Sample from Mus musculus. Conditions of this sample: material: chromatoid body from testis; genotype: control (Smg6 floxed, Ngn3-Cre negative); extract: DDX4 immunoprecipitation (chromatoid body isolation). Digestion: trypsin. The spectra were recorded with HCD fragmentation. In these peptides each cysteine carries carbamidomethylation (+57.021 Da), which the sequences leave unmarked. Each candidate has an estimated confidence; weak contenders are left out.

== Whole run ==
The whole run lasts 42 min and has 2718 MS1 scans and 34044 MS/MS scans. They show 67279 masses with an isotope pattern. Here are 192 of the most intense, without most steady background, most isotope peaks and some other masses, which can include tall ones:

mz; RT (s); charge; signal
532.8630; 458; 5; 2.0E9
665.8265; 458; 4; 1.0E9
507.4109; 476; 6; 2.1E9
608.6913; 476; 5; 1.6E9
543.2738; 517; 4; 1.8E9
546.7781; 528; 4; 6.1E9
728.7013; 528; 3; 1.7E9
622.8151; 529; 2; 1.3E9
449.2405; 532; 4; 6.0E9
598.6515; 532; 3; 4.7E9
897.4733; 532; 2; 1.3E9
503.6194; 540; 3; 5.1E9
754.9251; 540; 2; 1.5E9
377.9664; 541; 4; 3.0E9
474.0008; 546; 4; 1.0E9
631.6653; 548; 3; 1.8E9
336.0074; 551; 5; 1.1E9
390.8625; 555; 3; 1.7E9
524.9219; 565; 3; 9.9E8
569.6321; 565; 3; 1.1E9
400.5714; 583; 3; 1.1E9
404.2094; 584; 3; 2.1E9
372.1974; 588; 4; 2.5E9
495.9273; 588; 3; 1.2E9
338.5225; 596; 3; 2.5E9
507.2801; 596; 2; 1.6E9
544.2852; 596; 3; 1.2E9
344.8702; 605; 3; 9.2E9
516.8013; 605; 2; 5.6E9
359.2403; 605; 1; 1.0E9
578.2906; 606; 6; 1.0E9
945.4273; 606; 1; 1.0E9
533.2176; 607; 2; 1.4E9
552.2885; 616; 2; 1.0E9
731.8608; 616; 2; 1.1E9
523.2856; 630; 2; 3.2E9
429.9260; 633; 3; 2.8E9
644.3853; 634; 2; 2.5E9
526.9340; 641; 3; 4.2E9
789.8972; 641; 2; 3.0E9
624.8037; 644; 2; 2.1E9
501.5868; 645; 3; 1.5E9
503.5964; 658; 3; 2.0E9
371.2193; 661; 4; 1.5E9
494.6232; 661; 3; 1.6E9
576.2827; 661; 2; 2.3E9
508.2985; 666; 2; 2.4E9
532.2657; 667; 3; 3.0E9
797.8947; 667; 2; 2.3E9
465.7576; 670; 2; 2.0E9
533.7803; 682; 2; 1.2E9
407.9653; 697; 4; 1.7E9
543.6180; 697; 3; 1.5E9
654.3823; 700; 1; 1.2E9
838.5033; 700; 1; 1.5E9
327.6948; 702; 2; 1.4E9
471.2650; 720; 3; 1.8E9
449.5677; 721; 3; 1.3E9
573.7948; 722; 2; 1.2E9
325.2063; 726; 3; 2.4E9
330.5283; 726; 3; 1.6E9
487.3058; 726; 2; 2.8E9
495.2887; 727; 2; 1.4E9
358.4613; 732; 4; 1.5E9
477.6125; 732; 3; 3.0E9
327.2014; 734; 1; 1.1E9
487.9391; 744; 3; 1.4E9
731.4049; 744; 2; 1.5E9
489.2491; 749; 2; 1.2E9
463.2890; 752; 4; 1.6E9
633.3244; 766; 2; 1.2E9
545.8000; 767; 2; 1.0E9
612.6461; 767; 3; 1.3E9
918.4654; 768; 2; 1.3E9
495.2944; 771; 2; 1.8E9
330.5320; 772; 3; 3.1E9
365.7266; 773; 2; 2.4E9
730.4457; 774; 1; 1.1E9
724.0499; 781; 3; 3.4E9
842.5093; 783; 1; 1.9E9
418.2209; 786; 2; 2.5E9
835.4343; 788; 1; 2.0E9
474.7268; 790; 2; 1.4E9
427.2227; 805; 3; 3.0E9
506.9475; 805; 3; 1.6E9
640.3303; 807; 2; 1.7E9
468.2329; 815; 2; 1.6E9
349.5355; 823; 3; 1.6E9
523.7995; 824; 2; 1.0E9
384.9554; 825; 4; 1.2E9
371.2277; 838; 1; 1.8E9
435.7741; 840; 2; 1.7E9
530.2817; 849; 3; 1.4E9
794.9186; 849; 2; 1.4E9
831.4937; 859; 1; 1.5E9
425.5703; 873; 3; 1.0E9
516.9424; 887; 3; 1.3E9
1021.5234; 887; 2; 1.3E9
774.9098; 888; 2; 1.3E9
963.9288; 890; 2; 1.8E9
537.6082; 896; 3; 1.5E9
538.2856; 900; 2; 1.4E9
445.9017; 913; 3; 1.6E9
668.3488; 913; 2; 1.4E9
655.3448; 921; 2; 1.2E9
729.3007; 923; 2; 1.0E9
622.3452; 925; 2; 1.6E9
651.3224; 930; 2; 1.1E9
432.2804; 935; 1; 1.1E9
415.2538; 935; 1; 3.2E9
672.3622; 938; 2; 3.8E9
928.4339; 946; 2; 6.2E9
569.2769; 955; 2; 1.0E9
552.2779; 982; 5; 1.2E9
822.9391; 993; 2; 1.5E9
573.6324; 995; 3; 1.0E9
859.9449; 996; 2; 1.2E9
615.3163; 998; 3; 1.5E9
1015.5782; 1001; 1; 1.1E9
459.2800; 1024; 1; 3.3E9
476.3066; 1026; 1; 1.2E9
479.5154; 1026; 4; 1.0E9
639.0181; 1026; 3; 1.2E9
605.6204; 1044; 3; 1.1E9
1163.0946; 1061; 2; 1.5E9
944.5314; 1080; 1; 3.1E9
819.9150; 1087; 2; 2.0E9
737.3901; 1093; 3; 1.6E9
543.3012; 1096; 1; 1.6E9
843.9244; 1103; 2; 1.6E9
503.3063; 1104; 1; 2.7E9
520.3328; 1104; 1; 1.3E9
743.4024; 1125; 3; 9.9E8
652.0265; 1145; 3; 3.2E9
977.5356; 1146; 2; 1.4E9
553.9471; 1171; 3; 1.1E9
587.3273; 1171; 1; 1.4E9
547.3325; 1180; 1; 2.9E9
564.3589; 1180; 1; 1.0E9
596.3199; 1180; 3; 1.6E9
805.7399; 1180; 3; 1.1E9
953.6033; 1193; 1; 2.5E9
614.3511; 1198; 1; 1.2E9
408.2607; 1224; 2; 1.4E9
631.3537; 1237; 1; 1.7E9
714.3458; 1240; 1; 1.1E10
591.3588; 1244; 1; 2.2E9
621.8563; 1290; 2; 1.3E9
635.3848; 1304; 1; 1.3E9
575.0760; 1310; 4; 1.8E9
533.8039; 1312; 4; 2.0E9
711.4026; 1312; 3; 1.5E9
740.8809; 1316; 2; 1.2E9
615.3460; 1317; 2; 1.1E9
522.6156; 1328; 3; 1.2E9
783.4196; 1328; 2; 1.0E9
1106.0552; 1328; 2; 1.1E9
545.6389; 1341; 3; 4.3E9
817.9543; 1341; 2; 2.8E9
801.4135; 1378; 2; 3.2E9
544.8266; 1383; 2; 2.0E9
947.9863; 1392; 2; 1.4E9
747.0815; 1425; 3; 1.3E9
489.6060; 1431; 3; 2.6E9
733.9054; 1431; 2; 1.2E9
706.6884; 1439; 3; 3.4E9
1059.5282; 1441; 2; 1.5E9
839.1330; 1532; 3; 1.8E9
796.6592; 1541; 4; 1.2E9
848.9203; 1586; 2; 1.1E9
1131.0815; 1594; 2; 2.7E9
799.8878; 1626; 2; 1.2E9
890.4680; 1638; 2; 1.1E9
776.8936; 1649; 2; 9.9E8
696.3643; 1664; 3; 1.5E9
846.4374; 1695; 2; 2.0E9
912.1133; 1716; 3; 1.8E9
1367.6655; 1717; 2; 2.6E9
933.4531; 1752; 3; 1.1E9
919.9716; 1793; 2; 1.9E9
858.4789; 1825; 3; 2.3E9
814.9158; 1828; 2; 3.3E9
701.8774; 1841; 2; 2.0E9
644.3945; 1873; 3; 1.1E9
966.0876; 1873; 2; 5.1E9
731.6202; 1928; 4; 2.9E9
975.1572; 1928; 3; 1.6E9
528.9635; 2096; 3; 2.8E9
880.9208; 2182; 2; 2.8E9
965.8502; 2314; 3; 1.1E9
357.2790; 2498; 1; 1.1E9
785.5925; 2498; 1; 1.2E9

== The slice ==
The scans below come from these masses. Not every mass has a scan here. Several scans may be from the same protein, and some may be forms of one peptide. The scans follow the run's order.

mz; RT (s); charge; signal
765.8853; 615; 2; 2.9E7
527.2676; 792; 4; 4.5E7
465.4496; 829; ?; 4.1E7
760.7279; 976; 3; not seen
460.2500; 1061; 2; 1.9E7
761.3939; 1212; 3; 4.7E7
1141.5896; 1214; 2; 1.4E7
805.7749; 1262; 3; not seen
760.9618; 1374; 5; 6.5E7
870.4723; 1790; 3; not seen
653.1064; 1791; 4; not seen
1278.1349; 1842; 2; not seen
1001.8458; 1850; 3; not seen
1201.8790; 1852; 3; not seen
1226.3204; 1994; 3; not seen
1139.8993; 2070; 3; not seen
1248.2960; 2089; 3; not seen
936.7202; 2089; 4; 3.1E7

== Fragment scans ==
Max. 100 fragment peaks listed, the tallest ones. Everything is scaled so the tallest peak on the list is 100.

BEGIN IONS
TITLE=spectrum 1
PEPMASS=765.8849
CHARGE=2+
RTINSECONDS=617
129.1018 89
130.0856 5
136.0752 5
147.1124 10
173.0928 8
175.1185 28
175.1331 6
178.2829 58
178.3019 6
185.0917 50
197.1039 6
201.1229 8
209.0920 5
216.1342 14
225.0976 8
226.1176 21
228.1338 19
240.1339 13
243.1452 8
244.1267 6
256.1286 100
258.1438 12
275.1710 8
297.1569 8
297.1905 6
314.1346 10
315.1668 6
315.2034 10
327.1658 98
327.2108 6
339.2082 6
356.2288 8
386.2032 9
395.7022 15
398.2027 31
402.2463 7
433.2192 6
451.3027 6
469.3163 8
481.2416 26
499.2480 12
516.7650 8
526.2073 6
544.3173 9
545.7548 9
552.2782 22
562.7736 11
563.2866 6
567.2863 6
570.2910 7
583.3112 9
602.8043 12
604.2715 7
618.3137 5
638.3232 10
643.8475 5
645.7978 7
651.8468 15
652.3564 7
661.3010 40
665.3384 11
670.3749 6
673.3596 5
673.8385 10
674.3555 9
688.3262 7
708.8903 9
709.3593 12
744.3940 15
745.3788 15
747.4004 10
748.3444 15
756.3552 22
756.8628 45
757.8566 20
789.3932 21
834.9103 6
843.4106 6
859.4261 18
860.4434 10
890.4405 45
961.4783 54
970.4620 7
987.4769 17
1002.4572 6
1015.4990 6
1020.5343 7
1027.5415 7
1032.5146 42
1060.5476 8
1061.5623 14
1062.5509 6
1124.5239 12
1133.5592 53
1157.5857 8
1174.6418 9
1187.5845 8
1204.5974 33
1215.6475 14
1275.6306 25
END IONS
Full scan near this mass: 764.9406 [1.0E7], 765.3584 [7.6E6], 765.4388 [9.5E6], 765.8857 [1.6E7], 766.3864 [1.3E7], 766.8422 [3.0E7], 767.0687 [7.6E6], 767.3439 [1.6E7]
Possible identities:
#1 (ac)-AAAAATAATKGNGGGSGR 99%
Source protein: Very-long-chain (3R)-3-hydroxyacyl-CoA dehydratase 2 (Hacd2, Q9D3B1)
Peak identities: {"b3": 256.1286, "b4": 327.1658, "y11": 961.4783, "y13": 1133.5592, "b2": 185.0917, "y10": 890.4405, "y12": 1032.5146, "y8": 661.3010, "y14": 1204.5974, "b5": 398.2027, "y1": 175.1185, "y11++": 481.2416, "y15": 1275.6306, "b7-H2O": 552.2782, "int(AAT-H2O)": 226.1176, "y9": 789.3932, "a3": 228.1338, "y14++": 602.8043, "y17++": 709.3593, "b6": 499.2480, "y16++": 673.8385, "y15++": 638.3232, "y12++": 516.7650, "int(AT)": 173.0928, "y14-NH3": 1187.5845, "y7": 604.2715, "b7": 570.2910, "y13++": 567.2863, "y12-NH3": 1015.4990, "y5": 433.2192, "int(AAT)": 244.1267, "int(AAAT)": 315.1668}

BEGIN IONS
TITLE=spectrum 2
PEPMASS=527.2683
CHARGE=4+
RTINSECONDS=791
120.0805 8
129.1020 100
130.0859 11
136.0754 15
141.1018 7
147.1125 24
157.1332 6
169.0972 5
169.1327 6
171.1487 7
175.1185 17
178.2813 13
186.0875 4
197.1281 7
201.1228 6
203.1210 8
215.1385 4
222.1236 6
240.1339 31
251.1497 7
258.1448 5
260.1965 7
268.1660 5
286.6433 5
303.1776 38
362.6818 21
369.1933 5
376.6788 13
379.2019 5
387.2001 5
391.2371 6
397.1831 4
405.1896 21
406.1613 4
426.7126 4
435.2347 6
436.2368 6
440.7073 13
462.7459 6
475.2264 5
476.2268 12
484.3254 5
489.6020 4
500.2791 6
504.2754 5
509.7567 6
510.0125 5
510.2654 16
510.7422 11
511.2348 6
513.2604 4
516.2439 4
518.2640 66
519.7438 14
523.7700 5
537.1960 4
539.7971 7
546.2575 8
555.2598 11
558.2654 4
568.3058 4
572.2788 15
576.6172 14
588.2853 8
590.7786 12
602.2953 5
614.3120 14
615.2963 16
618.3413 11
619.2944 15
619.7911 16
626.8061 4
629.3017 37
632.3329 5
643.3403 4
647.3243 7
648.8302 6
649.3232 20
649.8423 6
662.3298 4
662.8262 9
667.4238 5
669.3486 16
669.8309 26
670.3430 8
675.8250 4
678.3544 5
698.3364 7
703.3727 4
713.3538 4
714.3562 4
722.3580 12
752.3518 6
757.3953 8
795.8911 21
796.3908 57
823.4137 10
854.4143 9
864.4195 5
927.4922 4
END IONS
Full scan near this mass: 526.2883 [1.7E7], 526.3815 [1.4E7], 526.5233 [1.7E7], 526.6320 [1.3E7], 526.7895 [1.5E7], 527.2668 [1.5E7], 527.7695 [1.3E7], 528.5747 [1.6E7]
Possible identities:
#1 (ac)-MIRNGHGAASAAGLKGPGDQR 90%
Source protein: Ethanolamine-phosphate cytidylyltransferase (Pcyt2, Q922E4)
Peak identities: {"y2": 303.1776, "y6": 629.3017, "y1": 175.1185, "y15-H2O++": 669.3486, "y5": 572.2788, "b5": 614.3120, "b10-NH3++": 510.7422, "y18-H2O++": 823.4137, "y7": 757.3953, "b11-NH3++": 546.2575, "b3++": 222.1236, "y14++": 649.8423, "y15++": 678.3544, "y4": 475.2264, "y7++": 379.2019, "y5++": 286.6433, "y9": 927.4922}

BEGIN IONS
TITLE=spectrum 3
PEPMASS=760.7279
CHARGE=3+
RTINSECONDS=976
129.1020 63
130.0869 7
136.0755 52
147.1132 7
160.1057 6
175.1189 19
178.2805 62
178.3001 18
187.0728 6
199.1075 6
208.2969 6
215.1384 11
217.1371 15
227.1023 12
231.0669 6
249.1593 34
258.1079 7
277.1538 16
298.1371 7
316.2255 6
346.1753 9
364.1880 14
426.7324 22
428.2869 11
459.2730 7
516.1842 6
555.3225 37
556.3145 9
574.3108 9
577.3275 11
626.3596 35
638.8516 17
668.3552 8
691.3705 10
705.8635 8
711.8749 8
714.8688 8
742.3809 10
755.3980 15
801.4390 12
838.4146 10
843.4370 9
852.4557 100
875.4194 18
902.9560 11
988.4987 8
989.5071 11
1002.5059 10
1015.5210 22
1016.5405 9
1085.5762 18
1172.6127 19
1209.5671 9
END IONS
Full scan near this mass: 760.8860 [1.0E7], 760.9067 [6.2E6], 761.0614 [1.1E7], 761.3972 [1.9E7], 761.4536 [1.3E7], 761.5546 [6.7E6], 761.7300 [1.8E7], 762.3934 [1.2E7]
Possible identities:
#1 IYSLKVECGSKYPEAPPSVR 90%
Source protein: Ubiquitin-conjugating enzyme E2 variant 2 (Ube2v2, Q9D2M8)
Peak identities: {"y8": 852.4557, "immonium Y": 136.0755, "y5": 555.3225, "y6": 626.3596, "a2": 249.1593, "y9": 1015.5210, "y8++": 426.7324, "y1": 175.1189, "b2": 277.1538, "y7": 755.3980, "b3": 364.1880, "int(PE)": 227.1023, "int(SLKV)": 428.2869, "b16-H2O++": 902.9560, "y18++": 1002.5059, "y15++": 838.4146, "b3-H2O": 346.1753, "b12-H2O++": 705.8635, "b12++": 714.8688, "int(PEA)": 298.1371, "int(PE-CO)": 199.1075}

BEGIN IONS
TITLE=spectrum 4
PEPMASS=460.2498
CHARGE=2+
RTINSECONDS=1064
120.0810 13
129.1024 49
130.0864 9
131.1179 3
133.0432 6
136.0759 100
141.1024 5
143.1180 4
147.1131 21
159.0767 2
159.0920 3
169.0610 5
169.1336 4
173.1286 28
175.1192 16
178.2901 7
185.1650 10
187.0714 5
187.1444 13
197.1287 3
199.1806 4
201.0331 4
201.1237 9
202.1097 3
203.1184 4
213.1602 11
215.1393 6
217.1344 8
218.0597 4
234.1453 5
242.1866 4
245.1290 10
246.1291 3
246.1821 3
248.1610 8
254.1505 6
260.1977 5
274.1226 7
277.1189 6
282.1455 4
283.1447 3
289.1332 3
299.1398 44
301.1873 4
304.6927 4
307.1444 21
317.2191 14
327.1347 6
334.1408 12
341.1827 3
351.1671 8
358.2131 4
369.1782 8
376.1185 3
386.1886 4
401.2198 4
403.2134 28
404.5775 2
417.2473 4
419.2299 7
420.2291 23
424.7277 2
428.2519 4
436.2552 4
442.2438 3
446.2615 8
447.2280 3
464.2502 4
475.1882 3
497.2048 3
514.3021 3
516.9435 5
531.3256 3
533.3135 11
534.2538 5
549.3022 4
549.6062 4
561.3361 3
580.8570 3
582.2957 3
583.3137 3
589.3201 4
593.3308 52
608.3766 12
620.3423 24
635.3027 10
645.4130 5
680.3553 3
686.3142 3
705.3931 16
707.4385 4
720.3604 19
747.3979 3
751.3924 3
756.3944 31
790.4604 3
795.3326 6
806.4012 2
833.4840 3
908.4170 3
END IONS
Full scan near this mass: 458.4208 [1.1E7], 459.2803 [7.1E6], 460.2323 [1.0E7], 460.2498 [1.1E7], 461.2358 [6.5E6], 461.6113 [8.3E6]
Possible identities:
#1 EGLSLLCK 99%
Source protein: Leucine-rich repeat-containing protein 23 (Lrrc23, O35125)
Peak identities: {"y1-H2O": 129.1024, "y5": 620.3423, "y3": 420.2291, "y1": 147.1131, "y2": 307.1444, "y4": 533.3135, "y1-NH3": 130.0864, "b4-H2O": 369.1782, "immonium C(cam)": 133.0432, "b2-H2O": 169.0610, "b2": 187.0714, "y6-H2O++": 358.2131, "b3-H2O": 282.1455, "y2-H2O": 289.1332, "a2": 159.0767}

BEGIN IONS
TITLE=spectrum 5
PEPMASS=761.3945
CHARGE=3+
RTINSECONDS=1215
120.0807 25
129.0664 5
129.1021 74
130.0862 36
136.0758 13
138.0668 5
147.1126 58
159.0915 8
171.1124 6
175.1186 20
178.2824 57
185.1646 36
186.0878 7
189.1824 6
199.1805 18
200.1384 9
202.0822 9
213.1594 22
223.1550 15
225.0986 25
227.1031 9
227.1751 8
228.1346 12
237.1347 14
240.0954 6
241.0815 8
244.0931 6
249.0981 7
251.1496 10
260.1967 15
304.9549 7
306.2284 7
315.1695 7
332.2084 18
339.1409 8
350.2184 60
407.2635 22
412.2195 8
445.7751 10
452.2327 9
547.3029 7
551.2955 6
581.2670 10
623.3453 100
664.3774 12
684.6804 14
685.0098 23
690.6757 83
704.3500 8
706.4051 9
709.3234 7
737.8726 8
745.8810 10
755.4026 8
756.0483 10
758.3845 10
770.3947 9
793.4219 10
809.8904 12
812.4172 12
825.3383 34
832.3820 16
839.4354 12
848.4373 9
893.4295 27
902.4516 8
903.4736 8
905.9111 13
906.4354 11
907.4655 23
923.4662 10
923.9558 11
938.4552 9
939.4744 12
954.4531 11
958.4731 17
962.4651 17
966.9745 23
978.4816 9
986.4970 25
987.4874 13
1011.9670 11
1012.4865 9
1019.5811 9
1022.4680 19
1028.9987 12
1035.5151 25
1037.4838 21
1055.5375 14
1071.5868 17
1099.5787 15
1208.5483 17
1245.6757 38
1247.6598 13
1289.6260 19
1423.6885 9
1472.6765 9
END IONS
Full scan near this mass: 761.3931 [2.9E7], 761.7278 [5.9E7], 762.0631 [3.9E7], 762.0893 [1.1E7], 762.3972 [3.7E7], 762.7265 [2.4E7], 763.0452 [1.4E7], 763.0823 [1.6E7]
Possible identities:
#1 LVHSNLEEDPEEVRVEFIK 99%
Source protein: Intraflagellar transport protein 22 homolog (Ift22, Q9DAI2)
Peak identities: {"y10++": 623.3453, "y17+++": 690.6757, "y1-H2O": 129.1021, "b3": 350.2184, "y1": 147.1126, "y10": 1245.6757, "y1-NH3": 130.0862, "a2": 185.1646, "y17++": 1035.5151, "immonium F": 120.0807, "y16++": 966.9745, "b2": 213.1594, "y3": 407.2635, "b9": 1037.4838, "b3-H2O": 332.2084, "y16-NH3++": 958.4731, "y2": 260.1967, "y13++": 809.8904, "b6": 664.3774, "y7++": 445.7751, "y15++": 923.4662, "b7": 793.4219, "b16++": 938.4552, "y8": 1019.5811, "int(HSN)": 339.1409, "prec-H2O+++": 755.4026, "b5": 551.2955}

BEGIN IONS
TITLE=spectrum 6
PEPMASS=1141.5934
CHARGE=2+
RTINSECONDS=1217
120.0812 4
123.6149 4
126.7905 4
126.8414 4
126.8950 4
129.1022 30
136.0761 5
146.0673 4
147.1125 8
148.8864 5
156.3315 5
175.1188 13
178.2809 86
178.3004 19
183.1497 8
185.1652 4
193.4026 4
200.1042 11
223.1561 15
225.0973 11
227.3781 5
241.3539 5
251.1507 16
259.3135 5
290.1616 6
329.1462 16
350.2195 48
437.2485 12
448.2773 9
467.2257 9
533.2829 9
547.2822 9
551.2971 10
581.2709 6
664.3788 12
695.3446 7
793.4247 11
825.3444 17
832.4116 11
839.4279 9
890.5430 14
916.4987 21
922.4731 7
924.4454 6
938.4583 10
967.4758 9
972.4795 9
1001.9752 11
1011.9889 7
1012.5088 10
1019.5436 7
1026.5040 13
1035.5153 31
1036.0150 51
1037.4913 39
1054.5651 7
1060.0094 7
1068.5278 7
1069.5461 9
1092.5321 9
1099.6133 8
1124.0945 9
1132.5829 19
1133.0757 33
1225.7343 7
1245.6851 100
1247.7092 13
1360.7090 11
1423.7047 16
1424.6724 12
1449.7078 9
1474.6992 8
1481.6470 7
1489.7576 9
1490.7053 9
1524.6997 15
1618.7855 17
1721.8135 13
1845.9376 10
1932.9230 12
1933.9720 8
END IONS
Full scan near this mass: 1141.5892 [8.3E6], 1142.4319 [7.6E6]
The same neutral mass as scan 5, at another charge and at about the same time. The peaks in common include that scan's b5, b6, b7, b9, b16++, y1, y10 and y17++.
Possible identities:
#1 LVHSNLEEDPEEVRVEFIK 90%
Source protein: Intraflagellar transport protein 22 homolog (Ift22, Q9DAI2)
Peak identities: {"y10": 1245.6851, "y17++ isotope": 1036.0150, "b3": 350.2195, "b9": 1037.4913, "prec-NH3++": 1133.0757, "y17++": 1035.5153, "y1-H2O": 129.1022, "prec-H2O++": 1132.5829, "y13": 1618.7855, "y7": 890.5430, "y17-H2O++": 1026.5040, "b6": 664.3788, "b4": 437.2485, "y16": 1932.9230, "int(HS)": 225.0973, "b7": 793.4247, "y11": 1360.7090, "b5": 551.2971, "y15": 1845.9376, "b16++": 938.4583, "y12": 1489.7576, "b5-H2O": 533.2829, "y1": 147.1125, "b18-NH3++": 1060.0094, "b8": 922.4731, "b17++": 1011.9889, "b18++": 1068.5278, "a2": 185.1652, "immonium F": 120.0812}

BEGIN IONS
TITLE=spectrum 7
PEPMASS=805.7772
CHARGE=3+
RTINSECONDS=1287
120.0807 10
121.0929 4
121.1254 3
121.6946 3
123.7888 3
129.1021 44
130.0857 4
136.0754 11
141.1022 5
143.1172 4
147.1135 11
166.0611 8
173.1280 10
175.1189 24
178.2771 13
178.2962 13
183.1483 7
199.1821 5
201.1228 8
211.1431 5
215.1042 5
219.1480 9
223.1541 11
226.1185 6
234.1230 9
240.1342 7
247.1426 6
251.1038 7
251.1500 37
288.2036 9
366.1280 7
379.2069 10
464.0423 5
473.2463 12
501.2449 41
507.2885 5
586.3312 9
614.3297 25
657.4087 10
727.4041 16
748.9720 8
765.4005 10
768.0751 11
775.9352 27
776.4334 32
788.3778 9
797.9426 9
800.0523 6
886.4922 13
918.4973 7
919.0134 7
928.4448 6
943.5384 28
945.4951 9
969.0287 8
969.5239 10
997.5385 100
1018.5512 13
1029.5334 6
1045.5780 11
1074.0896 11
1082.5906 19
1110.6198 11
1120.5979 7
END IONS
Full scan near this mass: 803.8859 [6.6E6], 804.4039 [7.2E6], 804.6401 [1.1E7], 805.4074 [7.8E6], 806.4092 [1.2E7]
Possible identities:
#1 IHQVTGLDPERLSSLHTLELR at M+1 90%
Source protein: Leucine-rich repeat-containing protein 23 (Lrrc23, O35125)
Peak identities: {"b2": 251.1500, "y13++ isotope": 776.4334, "y13++": 775.9352, "y1": 175.1189, "y19++": 1082.5906, "y12++": 727.4041, "y18++": 1018.5512, "y19-NH3++": 1074.0896, "a2": 223.1541, "y17++ isotope": 969.5239, "b3": 379.2069, "y2": 288.2036, "y17++": 969.0287, "b20++": 1120.5979, "y16++": 918.4973}

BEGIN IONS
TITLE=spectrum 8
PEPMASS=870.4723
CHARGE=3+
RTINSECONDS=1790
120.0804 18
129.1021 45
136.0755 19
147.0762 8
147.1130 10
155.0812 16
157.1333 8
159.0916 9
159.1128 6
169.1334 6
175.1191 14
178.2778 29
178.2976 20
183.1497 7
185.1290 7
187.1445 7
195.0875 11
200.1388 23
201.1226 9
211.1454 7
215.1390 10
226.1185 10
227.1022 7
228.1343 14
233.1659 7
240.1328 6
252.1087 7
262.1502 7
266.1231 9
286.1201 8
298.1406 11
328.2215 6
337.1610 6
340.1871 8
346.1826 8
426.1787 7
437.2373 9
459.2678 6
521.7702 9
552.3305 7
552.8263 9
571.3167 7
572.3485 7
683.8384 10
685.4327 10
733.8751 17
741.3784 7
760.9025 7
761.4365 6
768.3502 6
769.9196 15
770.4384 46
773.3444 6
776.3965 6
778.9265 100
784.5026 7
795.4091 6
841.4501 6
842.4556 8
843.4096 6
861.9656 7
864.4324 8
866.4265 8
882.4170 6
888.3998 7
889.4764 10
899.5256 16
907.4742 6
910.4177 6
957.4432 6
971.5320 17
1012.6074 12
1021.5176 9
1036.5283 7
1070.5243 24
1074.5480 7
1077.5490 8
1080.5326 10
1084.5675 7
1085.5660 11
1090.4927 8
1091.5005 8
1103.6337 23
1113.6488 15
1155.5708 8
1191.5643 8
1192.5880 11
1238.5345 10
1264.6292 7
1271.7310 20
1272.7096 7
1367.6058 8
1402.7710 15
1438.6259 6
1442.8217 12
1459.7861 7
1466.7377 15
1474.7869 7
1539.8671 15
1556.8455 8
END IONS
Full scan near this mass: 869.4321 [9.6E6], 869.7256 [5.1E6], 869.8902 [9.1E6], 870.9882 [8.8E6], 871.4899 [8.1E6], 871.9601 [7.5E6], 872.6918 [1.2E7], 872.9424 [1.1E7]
Possible identities:
#1 PQTDKQVCIPPELPELLKQFTK 90%
Source protein: Ropporin-1 (Ropn1, Q9ESG2)
Peak identities: {"y13++": 770.4384, "y1-H2O": 129.1021, "b9": 1070.5243, "y9": 1103.6337, "immonium F": 120.0804, "y13": 1539.8671, "y12": 1442.8217, "b2": 226.1185, "y1": 147.1130, "b11": 1264.6292, "y4++": 262.1502, "y9++": 552.3305, "y13-H2O++": 761.4365, "b8": 957.4432}

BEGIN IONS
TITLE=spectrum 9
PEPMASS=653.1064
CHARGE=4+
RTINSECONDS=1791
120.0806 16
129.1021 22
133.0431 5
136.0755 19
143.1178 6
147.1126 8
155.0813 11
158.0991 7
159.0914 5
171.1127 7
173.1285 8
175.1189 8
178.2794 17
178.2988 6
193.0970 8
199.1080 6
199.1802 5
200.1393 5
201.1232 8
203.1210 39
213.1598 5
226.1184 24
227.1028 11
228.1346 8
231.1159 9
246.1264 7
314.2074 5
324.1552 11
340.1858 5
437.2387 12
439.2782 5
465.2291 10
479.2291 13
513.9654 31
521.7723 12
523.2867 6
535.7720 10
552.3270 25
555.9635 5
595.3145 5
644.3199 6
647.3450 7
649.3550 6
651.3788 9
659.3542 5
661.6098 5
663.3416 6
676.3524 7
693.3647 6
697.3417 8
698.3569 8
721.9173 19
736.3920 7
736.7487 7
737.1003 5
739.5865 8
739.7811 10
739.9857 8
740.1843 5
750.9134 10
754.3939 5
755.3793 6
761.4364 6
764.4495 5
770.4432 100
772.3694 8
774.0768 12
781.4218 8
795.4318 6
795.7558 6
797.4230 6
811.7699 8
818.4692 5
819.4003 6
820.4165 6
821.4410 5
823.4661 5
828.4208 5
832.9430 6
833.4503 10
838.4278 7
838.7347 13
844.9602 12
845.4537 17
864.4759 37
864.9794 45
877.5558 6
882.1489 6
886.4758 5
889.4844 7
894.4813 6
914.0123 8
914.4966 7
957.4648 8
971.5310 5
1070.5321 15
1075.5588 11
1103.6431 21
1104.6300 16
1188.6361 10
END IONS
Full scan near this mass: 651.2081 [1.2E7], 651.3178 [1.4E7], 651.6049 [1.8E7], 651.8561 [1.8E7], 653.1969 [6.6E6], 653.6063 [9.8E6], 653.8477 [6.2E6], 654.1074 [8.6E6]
Same neutral mass as scan 8, in a different charge state and at about the same time. Shared peaks include that scan's b2, b9, y1, y9, y9++ and y13++.
Possible identities:
#1 PQTDKQVCIPPELPELLKQFTK 99%
Source protein: Ropporin-1 (Ropn1, Q9ESG2)
Peak identities: {"y13++": 770.4432, "y13+++": 513.9654, "y9++": 552.3270, "b2": 226.1184, "y1-H2O": 129.1021, "y9": 1103.6431, "y12++": 721.9173, "immonium F": 120.0806, "b9": 1070.5321, "b8++": 479.2291, "int(IPPE)": 437.2387, "int(PPE)": 324.1552, "b9++": 535.7720, "y5": 651.3788, "y1": 147.1126, "b6": 698.3569, "b12++": 697.3417, "y4": 523.2867, "b7": 797.4230, "y13-H2O++": 761.4364, "y7": 877.5558, "y20+++": 795.4318, "y14-NH3++": 818.4692, "int(PEL)": 340.1858, "y7++": 439.2782, "immonium C(cam)": 133.0431}

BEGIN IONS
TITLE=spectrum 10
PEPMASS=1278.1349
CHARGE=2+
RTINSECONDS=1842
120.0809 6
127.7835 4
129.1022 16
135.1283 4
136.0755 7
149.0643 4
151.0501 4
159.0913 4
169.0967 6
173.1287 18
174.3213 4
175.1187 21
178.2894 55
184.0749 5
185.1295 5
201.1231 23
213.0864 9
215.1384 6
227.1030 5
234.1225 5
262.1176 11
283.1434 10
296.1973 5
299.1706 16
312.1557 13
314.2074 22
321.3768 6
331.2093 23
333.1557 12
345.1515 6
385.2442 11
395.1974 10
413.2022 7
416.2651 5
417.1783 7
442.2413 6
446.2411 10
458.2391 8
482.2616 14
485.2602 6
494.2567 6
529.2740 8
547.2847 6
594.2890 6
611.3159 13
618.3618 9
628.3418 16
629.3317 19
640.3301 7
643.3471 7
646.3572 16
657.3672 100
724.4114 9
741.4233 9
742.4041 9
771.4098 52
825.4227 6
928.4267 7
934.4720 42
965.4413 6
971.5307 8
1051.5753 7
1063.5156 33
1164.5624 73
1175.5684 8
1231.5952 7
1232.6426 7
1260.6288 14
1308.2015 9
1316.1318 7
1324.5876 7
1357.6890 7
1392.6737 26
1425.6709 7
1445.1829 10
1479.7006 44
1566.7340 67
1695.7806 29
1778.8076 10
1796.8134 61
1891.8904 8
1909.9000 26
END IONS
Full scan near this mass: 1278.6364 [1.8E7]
Possible identities:
#1 TVLANFLTESSDITEYNPTQGVR 99%
Source protein: Intraflagellar transport protein 22 homolog (Ift22, Q9DAI2)
Peak identities: {"y6": 657.3672, "y10": 1164.5624, "y14": 1566.7340, "y16": 1796.8134, "y7": 771.4098, "y13": 1479.7006, "y8": 934.4720, "y9": 1063.5156, "y15": 1695.7806, "y12": 1392.6737, "y17": 1909.9000, "y3": 331.2093, "b2": 201.1231, "b3": 314.2074, "y1": 175.1187, "b6-NH3": 629.3317, "a2": 173.1287, "b6": 646.3572, "b6-H2O": 628.3418, "int(LAN)": 299.1706, "b5-NH3": 482.2616, "int(ANF)": 333.1557, "int(NF)": 262.1176, "b4": 385.2442, "int(LANF)": 446.2411, "y16-H2O": 1778.8076, "b7-H2O": 741.4233, "a6": 618.3618, "y17-H2O": 1891.8904, "immonium Y": 136.0755, "immonium F": 120.0809, "y4-NH3": 442.2413, "int(LT)": 215.1384, "b3-H2O": 296.1973, "int(NF-CO)": 234.1225, "int(LA)": 185.1295}

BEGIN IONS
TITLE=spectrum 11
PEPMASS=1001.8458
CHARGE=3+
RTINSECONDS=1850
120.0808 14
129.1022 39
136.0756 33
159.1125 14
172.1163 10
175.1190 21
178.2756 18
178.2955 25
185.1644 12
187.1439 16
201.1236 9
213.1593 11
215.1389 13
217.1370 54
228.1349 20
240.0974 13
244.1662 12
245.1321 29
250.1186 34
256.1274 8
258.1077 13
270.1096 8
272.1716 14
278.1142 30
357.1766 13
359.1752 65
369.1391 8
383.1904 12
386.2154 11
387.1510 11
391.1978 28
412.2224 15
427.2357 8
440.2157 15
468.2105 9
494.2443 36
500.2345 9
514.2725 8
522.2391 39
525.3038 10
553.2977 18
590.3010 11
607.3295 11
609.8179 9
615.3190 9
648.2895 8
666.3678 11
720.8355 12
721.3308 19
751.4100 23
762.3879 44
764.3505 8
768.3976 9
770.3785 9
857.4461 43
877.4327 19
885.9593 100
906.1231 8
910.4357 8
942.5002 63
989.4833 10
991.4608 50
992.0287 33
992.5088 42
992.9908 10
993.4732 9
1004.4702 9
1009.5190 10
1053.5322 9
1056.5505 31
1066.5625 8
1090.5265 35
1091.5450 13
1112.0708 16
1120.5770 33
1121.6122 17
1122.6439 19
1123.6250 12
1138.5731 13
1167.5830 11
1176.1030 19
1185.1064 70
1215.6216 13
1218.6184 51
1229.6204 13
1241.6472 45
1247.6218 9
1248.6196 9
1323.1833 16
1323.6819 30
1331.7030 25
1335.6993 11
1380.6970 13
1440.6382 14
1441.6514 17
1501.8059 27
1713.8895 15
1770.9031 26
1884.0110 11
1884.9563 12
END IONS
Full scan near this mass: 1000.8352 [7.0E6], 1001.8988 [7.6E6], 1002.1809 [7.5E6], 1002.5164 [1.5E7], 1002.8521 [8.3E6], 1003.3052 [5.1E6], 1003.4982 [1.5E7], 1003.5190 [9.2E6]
Possible identities:
#1 MLNYIEQEVIGPDGLIKVNDFTQNPR 99%
Source protein: Ropporin-1 (Ropn1, Q9ESG2)
Peak identities: {"y16++": 885.9593, "y21++": 1185.1064, "b3": 359.1752, "y17++": 942.5002, "a2": 217.1370, "y10": 1218.6184, "y8": 991.4608, "y22++": 1241.6472, "y6": 762.3879, "y15++": 857.4461, "b4": 522.2391, "a4": 494.2443, "y9": 1090.5265, "int(NY-CO)": 250.1186, "y18++": 992.0287, "immonium Y": 136.0756, "y20++": 1120.5770, "y19++": 1056.5505, "int(NY)": 278.1142, "y23++ isotope": 1323.6819, "b2": 245.1321, "int(LNY)": 391.1978, "y13": 1501.8059, "y16": 1770.9031, "y11": 1331.7030, "y13++": 751.4100, "y1": 175.1190, "int(LN)": 228.1349, "y21-H2O++": 1176.1030, "y20-NH3++": 1112.0708, "y23++": 1323.1833, "y15": 1713.8895, "y2": 272.1716, "immonium F": 120.0808, "b10-H2O": 1215.6216, "int(QEV)": 357.1766, "int(EQ)": 258.1077, "int(EQ-H2O)": 240.0974, "int(VI-CO)": 185.1644, "int(IGPD)": 383.1904, "y17": 1884.0110, "int(EQE)": 387.1510, "int(VI)": 213.1593, "y3": 386.2154, "y10++": 609.8179, "int(IEQE)": 500.2345, "y5": 615.3190, "y4": 514.2725, "int(GPD)": 270.1096, "int(EQE-H2O)": 369.1391}

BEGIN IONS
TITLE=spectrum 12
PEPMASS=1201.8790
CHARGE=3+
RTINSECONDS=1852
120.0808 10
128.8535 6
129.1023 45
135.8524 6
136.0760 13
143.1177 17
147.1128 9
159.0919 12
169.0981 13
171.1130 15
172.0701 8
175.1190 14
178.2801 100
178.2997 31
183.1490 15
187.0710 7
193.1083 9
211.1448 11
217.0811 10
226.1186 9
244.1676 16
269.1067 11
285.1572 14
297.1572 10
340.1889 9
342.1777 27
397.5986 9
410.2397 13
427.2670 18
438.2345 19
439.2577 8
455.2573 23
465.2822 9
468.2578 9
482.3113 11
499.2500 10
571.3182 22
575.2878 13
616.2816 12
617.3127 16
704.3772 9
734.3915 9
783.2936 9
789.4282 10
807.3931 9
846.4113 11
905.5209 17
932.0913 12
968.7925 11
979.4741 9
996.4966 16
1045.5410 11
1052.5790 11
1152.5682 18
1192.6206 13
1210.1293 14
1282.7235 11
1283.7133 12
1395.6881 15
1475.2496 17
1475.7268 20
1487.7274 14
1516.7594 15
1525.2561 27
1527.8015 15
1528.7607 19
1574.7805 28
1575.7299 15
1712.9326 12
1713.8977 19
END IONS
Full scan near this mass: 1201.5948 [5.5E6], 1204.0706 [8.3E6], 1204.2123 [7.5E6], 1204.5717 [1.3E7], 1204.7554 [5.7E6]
Possible identities: unidentified

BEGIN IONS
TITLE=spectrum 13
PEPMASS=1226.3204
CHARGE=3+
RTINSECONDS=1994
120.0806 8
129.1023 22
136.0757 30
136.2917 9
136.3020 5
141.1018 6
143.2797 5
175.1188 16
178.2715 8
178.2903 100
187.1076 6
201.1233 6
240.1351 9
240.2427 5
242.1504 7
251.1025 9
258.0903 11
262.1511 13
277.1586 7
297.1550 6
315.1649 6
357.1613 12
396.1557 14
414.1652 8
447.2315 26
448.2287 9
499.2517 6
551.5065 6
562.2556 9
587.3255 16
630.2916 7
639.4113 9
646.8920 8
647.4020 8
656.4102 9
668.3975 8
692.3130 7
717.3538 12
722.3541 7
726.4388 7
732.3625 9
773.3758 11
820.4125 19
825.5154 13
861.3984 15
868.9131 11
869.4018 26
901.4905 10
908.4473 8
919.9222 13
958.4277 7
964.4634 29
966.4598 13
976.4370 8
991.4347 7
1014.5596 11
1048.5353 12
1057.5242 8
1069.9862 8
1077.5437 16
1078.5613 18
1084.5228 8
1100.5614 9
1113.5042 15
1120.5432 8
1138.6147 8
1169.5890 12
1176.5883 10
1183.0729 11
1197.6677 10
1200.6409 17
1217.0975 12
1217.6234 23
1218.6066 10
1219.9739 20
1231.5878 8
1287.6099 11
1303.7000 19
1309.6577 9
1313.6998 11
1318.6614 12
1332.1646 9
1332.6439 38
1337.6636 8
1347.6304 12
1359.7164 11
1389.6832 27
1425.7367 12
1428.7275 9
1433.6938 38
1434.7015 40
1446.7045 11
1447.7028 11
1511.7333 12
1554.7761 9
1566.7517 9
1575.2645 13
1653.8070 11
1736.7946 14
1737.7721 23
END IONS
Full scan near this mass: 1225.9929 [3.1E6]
Possible identities:
#1 YVDISENHITDISPLN(deam)SLTHLLWLKADGNQLR 45%
#2 YVDISENHITDISPLNSLTHLLWLKADGNQLR at M+1 40%
#3 something else 15%
Either deamidation, or the instrument picked a heavier isotope.
Source protein: Leucine-rich repeat-containing protein 23 (Lrrc23, O35125)
Peak identities (first sequence): {"immonium Y": 136.0757, "y23++": 1303.7000, "y10": 1200.6409, "y5": 587.3255, "y1": 175.1188, "y7": 773.3758, "y9": 1014.5596, "b11": 1287.6099, "y8": 901.4905, "b23++": 1332.1646, "b14-H2O": 1566.7517, "b19++": 1057.5242, "b12-NH3++": 692.3130, "b8": 958.4277}

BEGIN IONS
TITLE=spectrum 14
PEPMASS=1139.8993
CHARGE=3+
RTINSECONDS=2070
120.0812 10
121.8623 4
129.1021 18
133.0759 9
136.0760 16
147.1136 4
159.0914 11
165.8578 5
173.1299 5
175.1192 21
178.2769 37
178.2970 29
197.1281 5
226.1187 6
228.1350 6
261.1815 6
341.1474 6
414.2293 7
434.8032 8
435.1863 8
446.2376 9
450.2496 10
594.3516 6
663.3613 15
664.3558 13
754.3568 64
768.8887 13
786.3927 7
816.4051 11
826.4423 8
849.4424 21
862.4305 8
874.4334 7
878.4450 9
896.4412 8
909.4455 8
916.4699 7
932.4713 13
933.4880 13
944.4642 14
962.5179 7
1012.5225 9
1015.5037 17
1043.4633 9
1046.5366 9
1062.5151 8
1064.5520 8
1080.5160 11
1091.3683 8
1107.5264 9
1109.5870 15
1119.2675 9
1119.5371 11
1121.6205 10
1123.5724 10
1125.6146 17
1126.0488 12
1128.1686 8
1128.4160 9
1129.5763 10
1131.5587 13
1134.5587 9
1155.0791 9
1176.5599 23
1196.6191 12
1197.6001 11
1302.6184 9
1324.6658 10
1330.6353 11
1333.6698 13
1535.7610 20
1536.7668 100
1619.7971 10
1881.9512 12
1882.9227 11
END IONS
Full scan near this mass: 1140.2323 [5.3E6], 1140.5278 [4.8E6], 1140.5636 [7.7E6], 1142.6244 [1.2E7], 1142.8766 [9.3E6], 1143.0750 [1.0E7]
Possible identities:
#1 (ac)-AAYSYRPGPGGGPGPAAGAALPDQSFLWNVFQR 99%
Source protein: Programmed cell death protein 6 (Pdcd6, P12815)
Peak identities: {"y12": 1536.7668, "b6": 754.3568, "b12": 1176.5599, "y1": 175.1192, "y6": 849.4424, "y30++": 1535.7610, "immonium Y": 136.0760, "y8": 1109.5870, "y5": 663.3613, "y12++": 768.8887, "b21-H2O++": 932.4713, "b21": 1881.9512, "y9": 1196.6191, "b11": 1119.5371, "b14": 1330.6353, "y13-H2O++": 816.4051, "immonium W": 159.0914, "immonium F": 120.0812, "y3": 450.2496, "y10": 1324.6658, "b25++": 1155.0791, "b10": 1062.5151, "b4": 435.1863, "y20-NH3++": 1064.5520, "y7": 962.5179, "y16-NH3++": 916.4699, "int(PDQ)": 341.1474, "int(GPA)": 226.1187}

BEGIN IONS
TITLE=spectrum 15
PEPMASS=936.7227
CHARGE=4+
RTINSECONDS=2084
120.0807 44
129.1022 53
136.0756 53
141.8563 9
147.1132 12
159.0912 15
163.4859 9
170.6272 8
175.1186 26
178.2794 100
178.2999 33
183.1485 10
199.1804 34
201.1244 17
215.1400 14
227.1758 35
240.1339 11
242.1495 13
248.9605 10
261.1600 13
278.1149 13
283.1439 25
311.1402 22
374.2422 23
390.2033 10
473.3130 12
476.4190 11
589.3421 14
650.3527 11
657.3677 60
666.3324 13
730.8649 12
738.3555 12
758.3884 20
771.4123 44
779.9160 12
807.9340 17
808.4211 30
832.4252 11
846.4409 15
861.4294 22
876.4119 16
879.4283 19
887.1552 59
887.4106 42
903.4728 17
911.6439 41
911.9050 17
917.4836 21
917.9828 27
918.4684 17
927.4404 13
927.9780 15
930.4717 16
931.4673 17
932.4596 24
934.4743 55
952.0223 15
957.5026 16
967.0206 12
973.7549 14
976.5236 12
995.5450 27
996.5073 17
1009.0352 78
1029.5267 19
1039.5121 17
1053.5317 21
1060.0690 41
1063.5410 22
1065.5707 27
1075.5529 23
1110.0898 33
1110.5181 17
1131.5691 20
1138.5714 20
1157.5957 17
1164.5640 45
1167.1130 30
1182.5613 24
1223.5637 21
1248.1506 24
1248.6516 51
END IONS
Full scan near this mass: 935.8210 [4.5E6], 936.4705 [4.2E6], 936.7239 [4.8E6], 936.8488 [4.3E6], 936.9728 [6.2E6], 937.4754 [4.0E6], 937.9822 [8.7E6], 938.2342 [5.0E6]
Possible identities:
#1 ILFVGPCESGKTVLANFLTESSDITEYNPTQGVR at M+1 90%
Source protein: Intraflagellar transport protein 22 homolog (Ift22, Q9DAI2)
Peak identities: {"y6": 657.3677, "y8": 934.4743, "immonium Y": 136.0756, "y10": 1164.5640, "immonium F": 120.0807, "y7": 771.4123, "b2": 227.1758, "a2": 199.1804, "b17++ isotope": 917.9828, "y1": 175.1186, "b3": 374.2422, "b17++": 917.4836, "b4": 473.3130}

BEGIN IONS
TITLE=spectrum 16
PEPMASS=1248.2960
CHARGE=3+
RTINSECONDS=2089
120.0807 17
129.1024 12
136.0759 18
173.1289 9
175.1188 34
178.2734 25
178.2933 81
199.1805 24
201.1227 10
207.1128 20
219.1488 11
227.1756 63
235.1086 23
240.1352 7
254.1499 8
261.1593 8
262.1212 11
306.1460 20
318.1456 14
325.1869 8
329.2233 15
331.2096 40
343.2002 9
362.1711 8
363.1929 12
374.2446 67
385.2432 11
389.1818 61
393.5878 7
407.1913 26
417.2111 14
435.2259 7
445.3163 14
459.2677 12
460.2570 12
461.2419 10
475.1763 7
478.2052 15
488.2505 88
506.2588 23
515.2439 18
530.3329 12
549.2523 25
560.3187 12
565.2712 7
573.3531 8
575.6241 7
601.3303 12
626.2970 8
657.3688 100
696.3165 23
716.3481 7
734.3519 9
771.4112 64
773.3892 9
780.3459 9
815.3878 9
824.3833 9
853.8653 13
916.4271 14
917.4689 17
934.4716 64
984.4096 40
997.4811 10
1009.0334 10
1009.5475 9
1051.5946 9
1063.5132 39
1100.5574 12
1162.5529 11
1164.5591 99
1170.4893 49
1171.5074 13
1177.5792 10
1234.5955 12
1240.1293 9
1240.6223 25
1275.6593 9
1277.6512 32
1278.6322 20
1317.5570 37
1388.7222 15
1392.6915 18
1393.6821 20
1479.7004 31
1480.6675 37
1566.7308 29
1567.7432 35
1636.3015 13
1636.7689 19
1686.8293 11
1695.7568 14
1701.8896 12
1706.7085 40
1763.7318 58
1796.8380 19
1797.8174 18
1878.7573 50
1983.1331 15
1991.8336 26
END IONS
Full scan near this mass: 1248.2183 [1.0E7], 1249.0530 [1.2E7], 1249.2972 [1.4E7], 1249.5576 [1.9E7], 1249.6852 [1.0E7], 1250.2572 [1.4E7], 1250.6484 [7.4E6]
Compared with scan 10, the neutral mass is about 1187.61 Da heavier. Recurring here: that scan's y8, y9, y10, y12, y13, y14, y15 and y16. Moved by the same mass: that scan's b2 to 1388.7222 (b13 here).
Possible identities:
#1 ILFVGPCESGKTVLANFLTESSDITEYNPTQGVR 99%
Source protein: Intraflagellar transport protein 22 homolog (Ift22, Q9DAI2)
Peak identities: {"y6": 657.3688, "y10": 1164.5591, "b3": 374.2446, "y7": 771.4112, "y8": 934.4716, "b2": 227.1756, "y3": 331.2096, "y9": 1063.5132, "y14 isotope": 1567.7432, "y1": 175.1188, "y11": 1277.6512, "y13": 1479.7004, "y14": 1566.7308, "a2": 199.1805, "y16": 1796.8380, "y12": 1392.6915, "immonium Y": 136.0759, "b17++": 917.4689, "immonium F": 120.0807, "b13": 1388.7222, "y15": 1695.7568, "b5": 530.3329, "y4": 459.2677, "y5": 560.3187, "int(TVLA)": 385.2432, "int(VGP)": 254.1499}
Looks chimeric with: AYATVIDGPEYFWCQFADSEK [z=2] - b2 235.1086, b3 306.1460, b4 407.1913, b5 506.2588, y5 549.2523, y6 696.3165, y7 824.3833, y8 984.4096, y9 1170.4893, y10 1317.5570, y13 1706.7085, y14 1763.7318, y15 1878.7573

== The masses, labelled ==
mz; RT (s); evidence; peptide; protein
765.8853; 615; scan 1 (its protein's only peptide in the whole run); (ac)-AAAAATAATKGNGGGSGR; Hacd2 (rests on one peptide)
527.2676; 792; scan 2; (ac)-MIRNGHGAASAAGLKGPGDQR; Pcyt2
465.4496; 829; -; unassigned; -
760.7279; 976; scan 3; IYSLKVECGSKYPEAPPSVR; Ube2v2
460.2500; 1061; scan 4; EGLSLLCK; Lrrc23
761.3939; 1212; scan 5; LVHSNLEEDPEEVRVEFIK; Ift22
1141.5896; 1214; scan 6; LVHSNLEEDPEEVRVEFIK; Ift22
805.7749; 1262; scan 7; IHQVTGLDPERLSSLHTLELR at M+1; Lrrc23
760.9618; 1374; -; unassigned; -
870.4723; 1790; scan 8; PQTDKQVCIPPELPELLKQFTK; Ropn1
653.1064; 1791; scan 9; PQTDKQVCIPPELPELLKQFTK; Ropn1
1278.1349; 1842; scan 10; TVLANFLTESSDITEYNPTQGVR; Ift22
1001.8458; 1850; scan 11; MLNYIEQEVIGPDGLIKVNDFTQNPR; Ropn1
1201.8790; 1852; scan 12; unassigned; -
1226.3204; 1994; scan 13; YVDISENHITDISPLN(deam)SLTHLLWLKADGNQLR (uncertain); Lrrc23
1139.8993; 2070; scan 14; (ac)-AAYSYRPGPGGGPGPAAGAALPDQSFLWNVFQR; Pdcd6
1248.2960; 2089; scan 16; ILFVGPCESGKTVLANFLTESSDITEYNPTQGVR; Ift22
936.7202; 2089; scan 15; ILFVGPCESGKTVLANFLTESSDITEYNPTQGVR at M+1; Ift22

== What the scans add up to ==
- Scans 4, 7 and 13: 3 peptides of Leucine-rich repeat-containing protein 23 (Lrrc23, O35125). These scans cover residues 52-59, 92-123 and 164-184 of its 340 residues.
- Scans 5, 6, 10, 15 and 16: 3 peptides of Intraflagellar transport protein 22 homolog (Ift22, Q9DAI2). These scans cover residues 6-39 and 145-163 of its 185 residues.
- Scans 8, 9 and 11: 2 peptides of Ropporin-1 (Ropn1, Q9ESG2). These scans cover residues 2-23 and 183-208 of its 212 residues.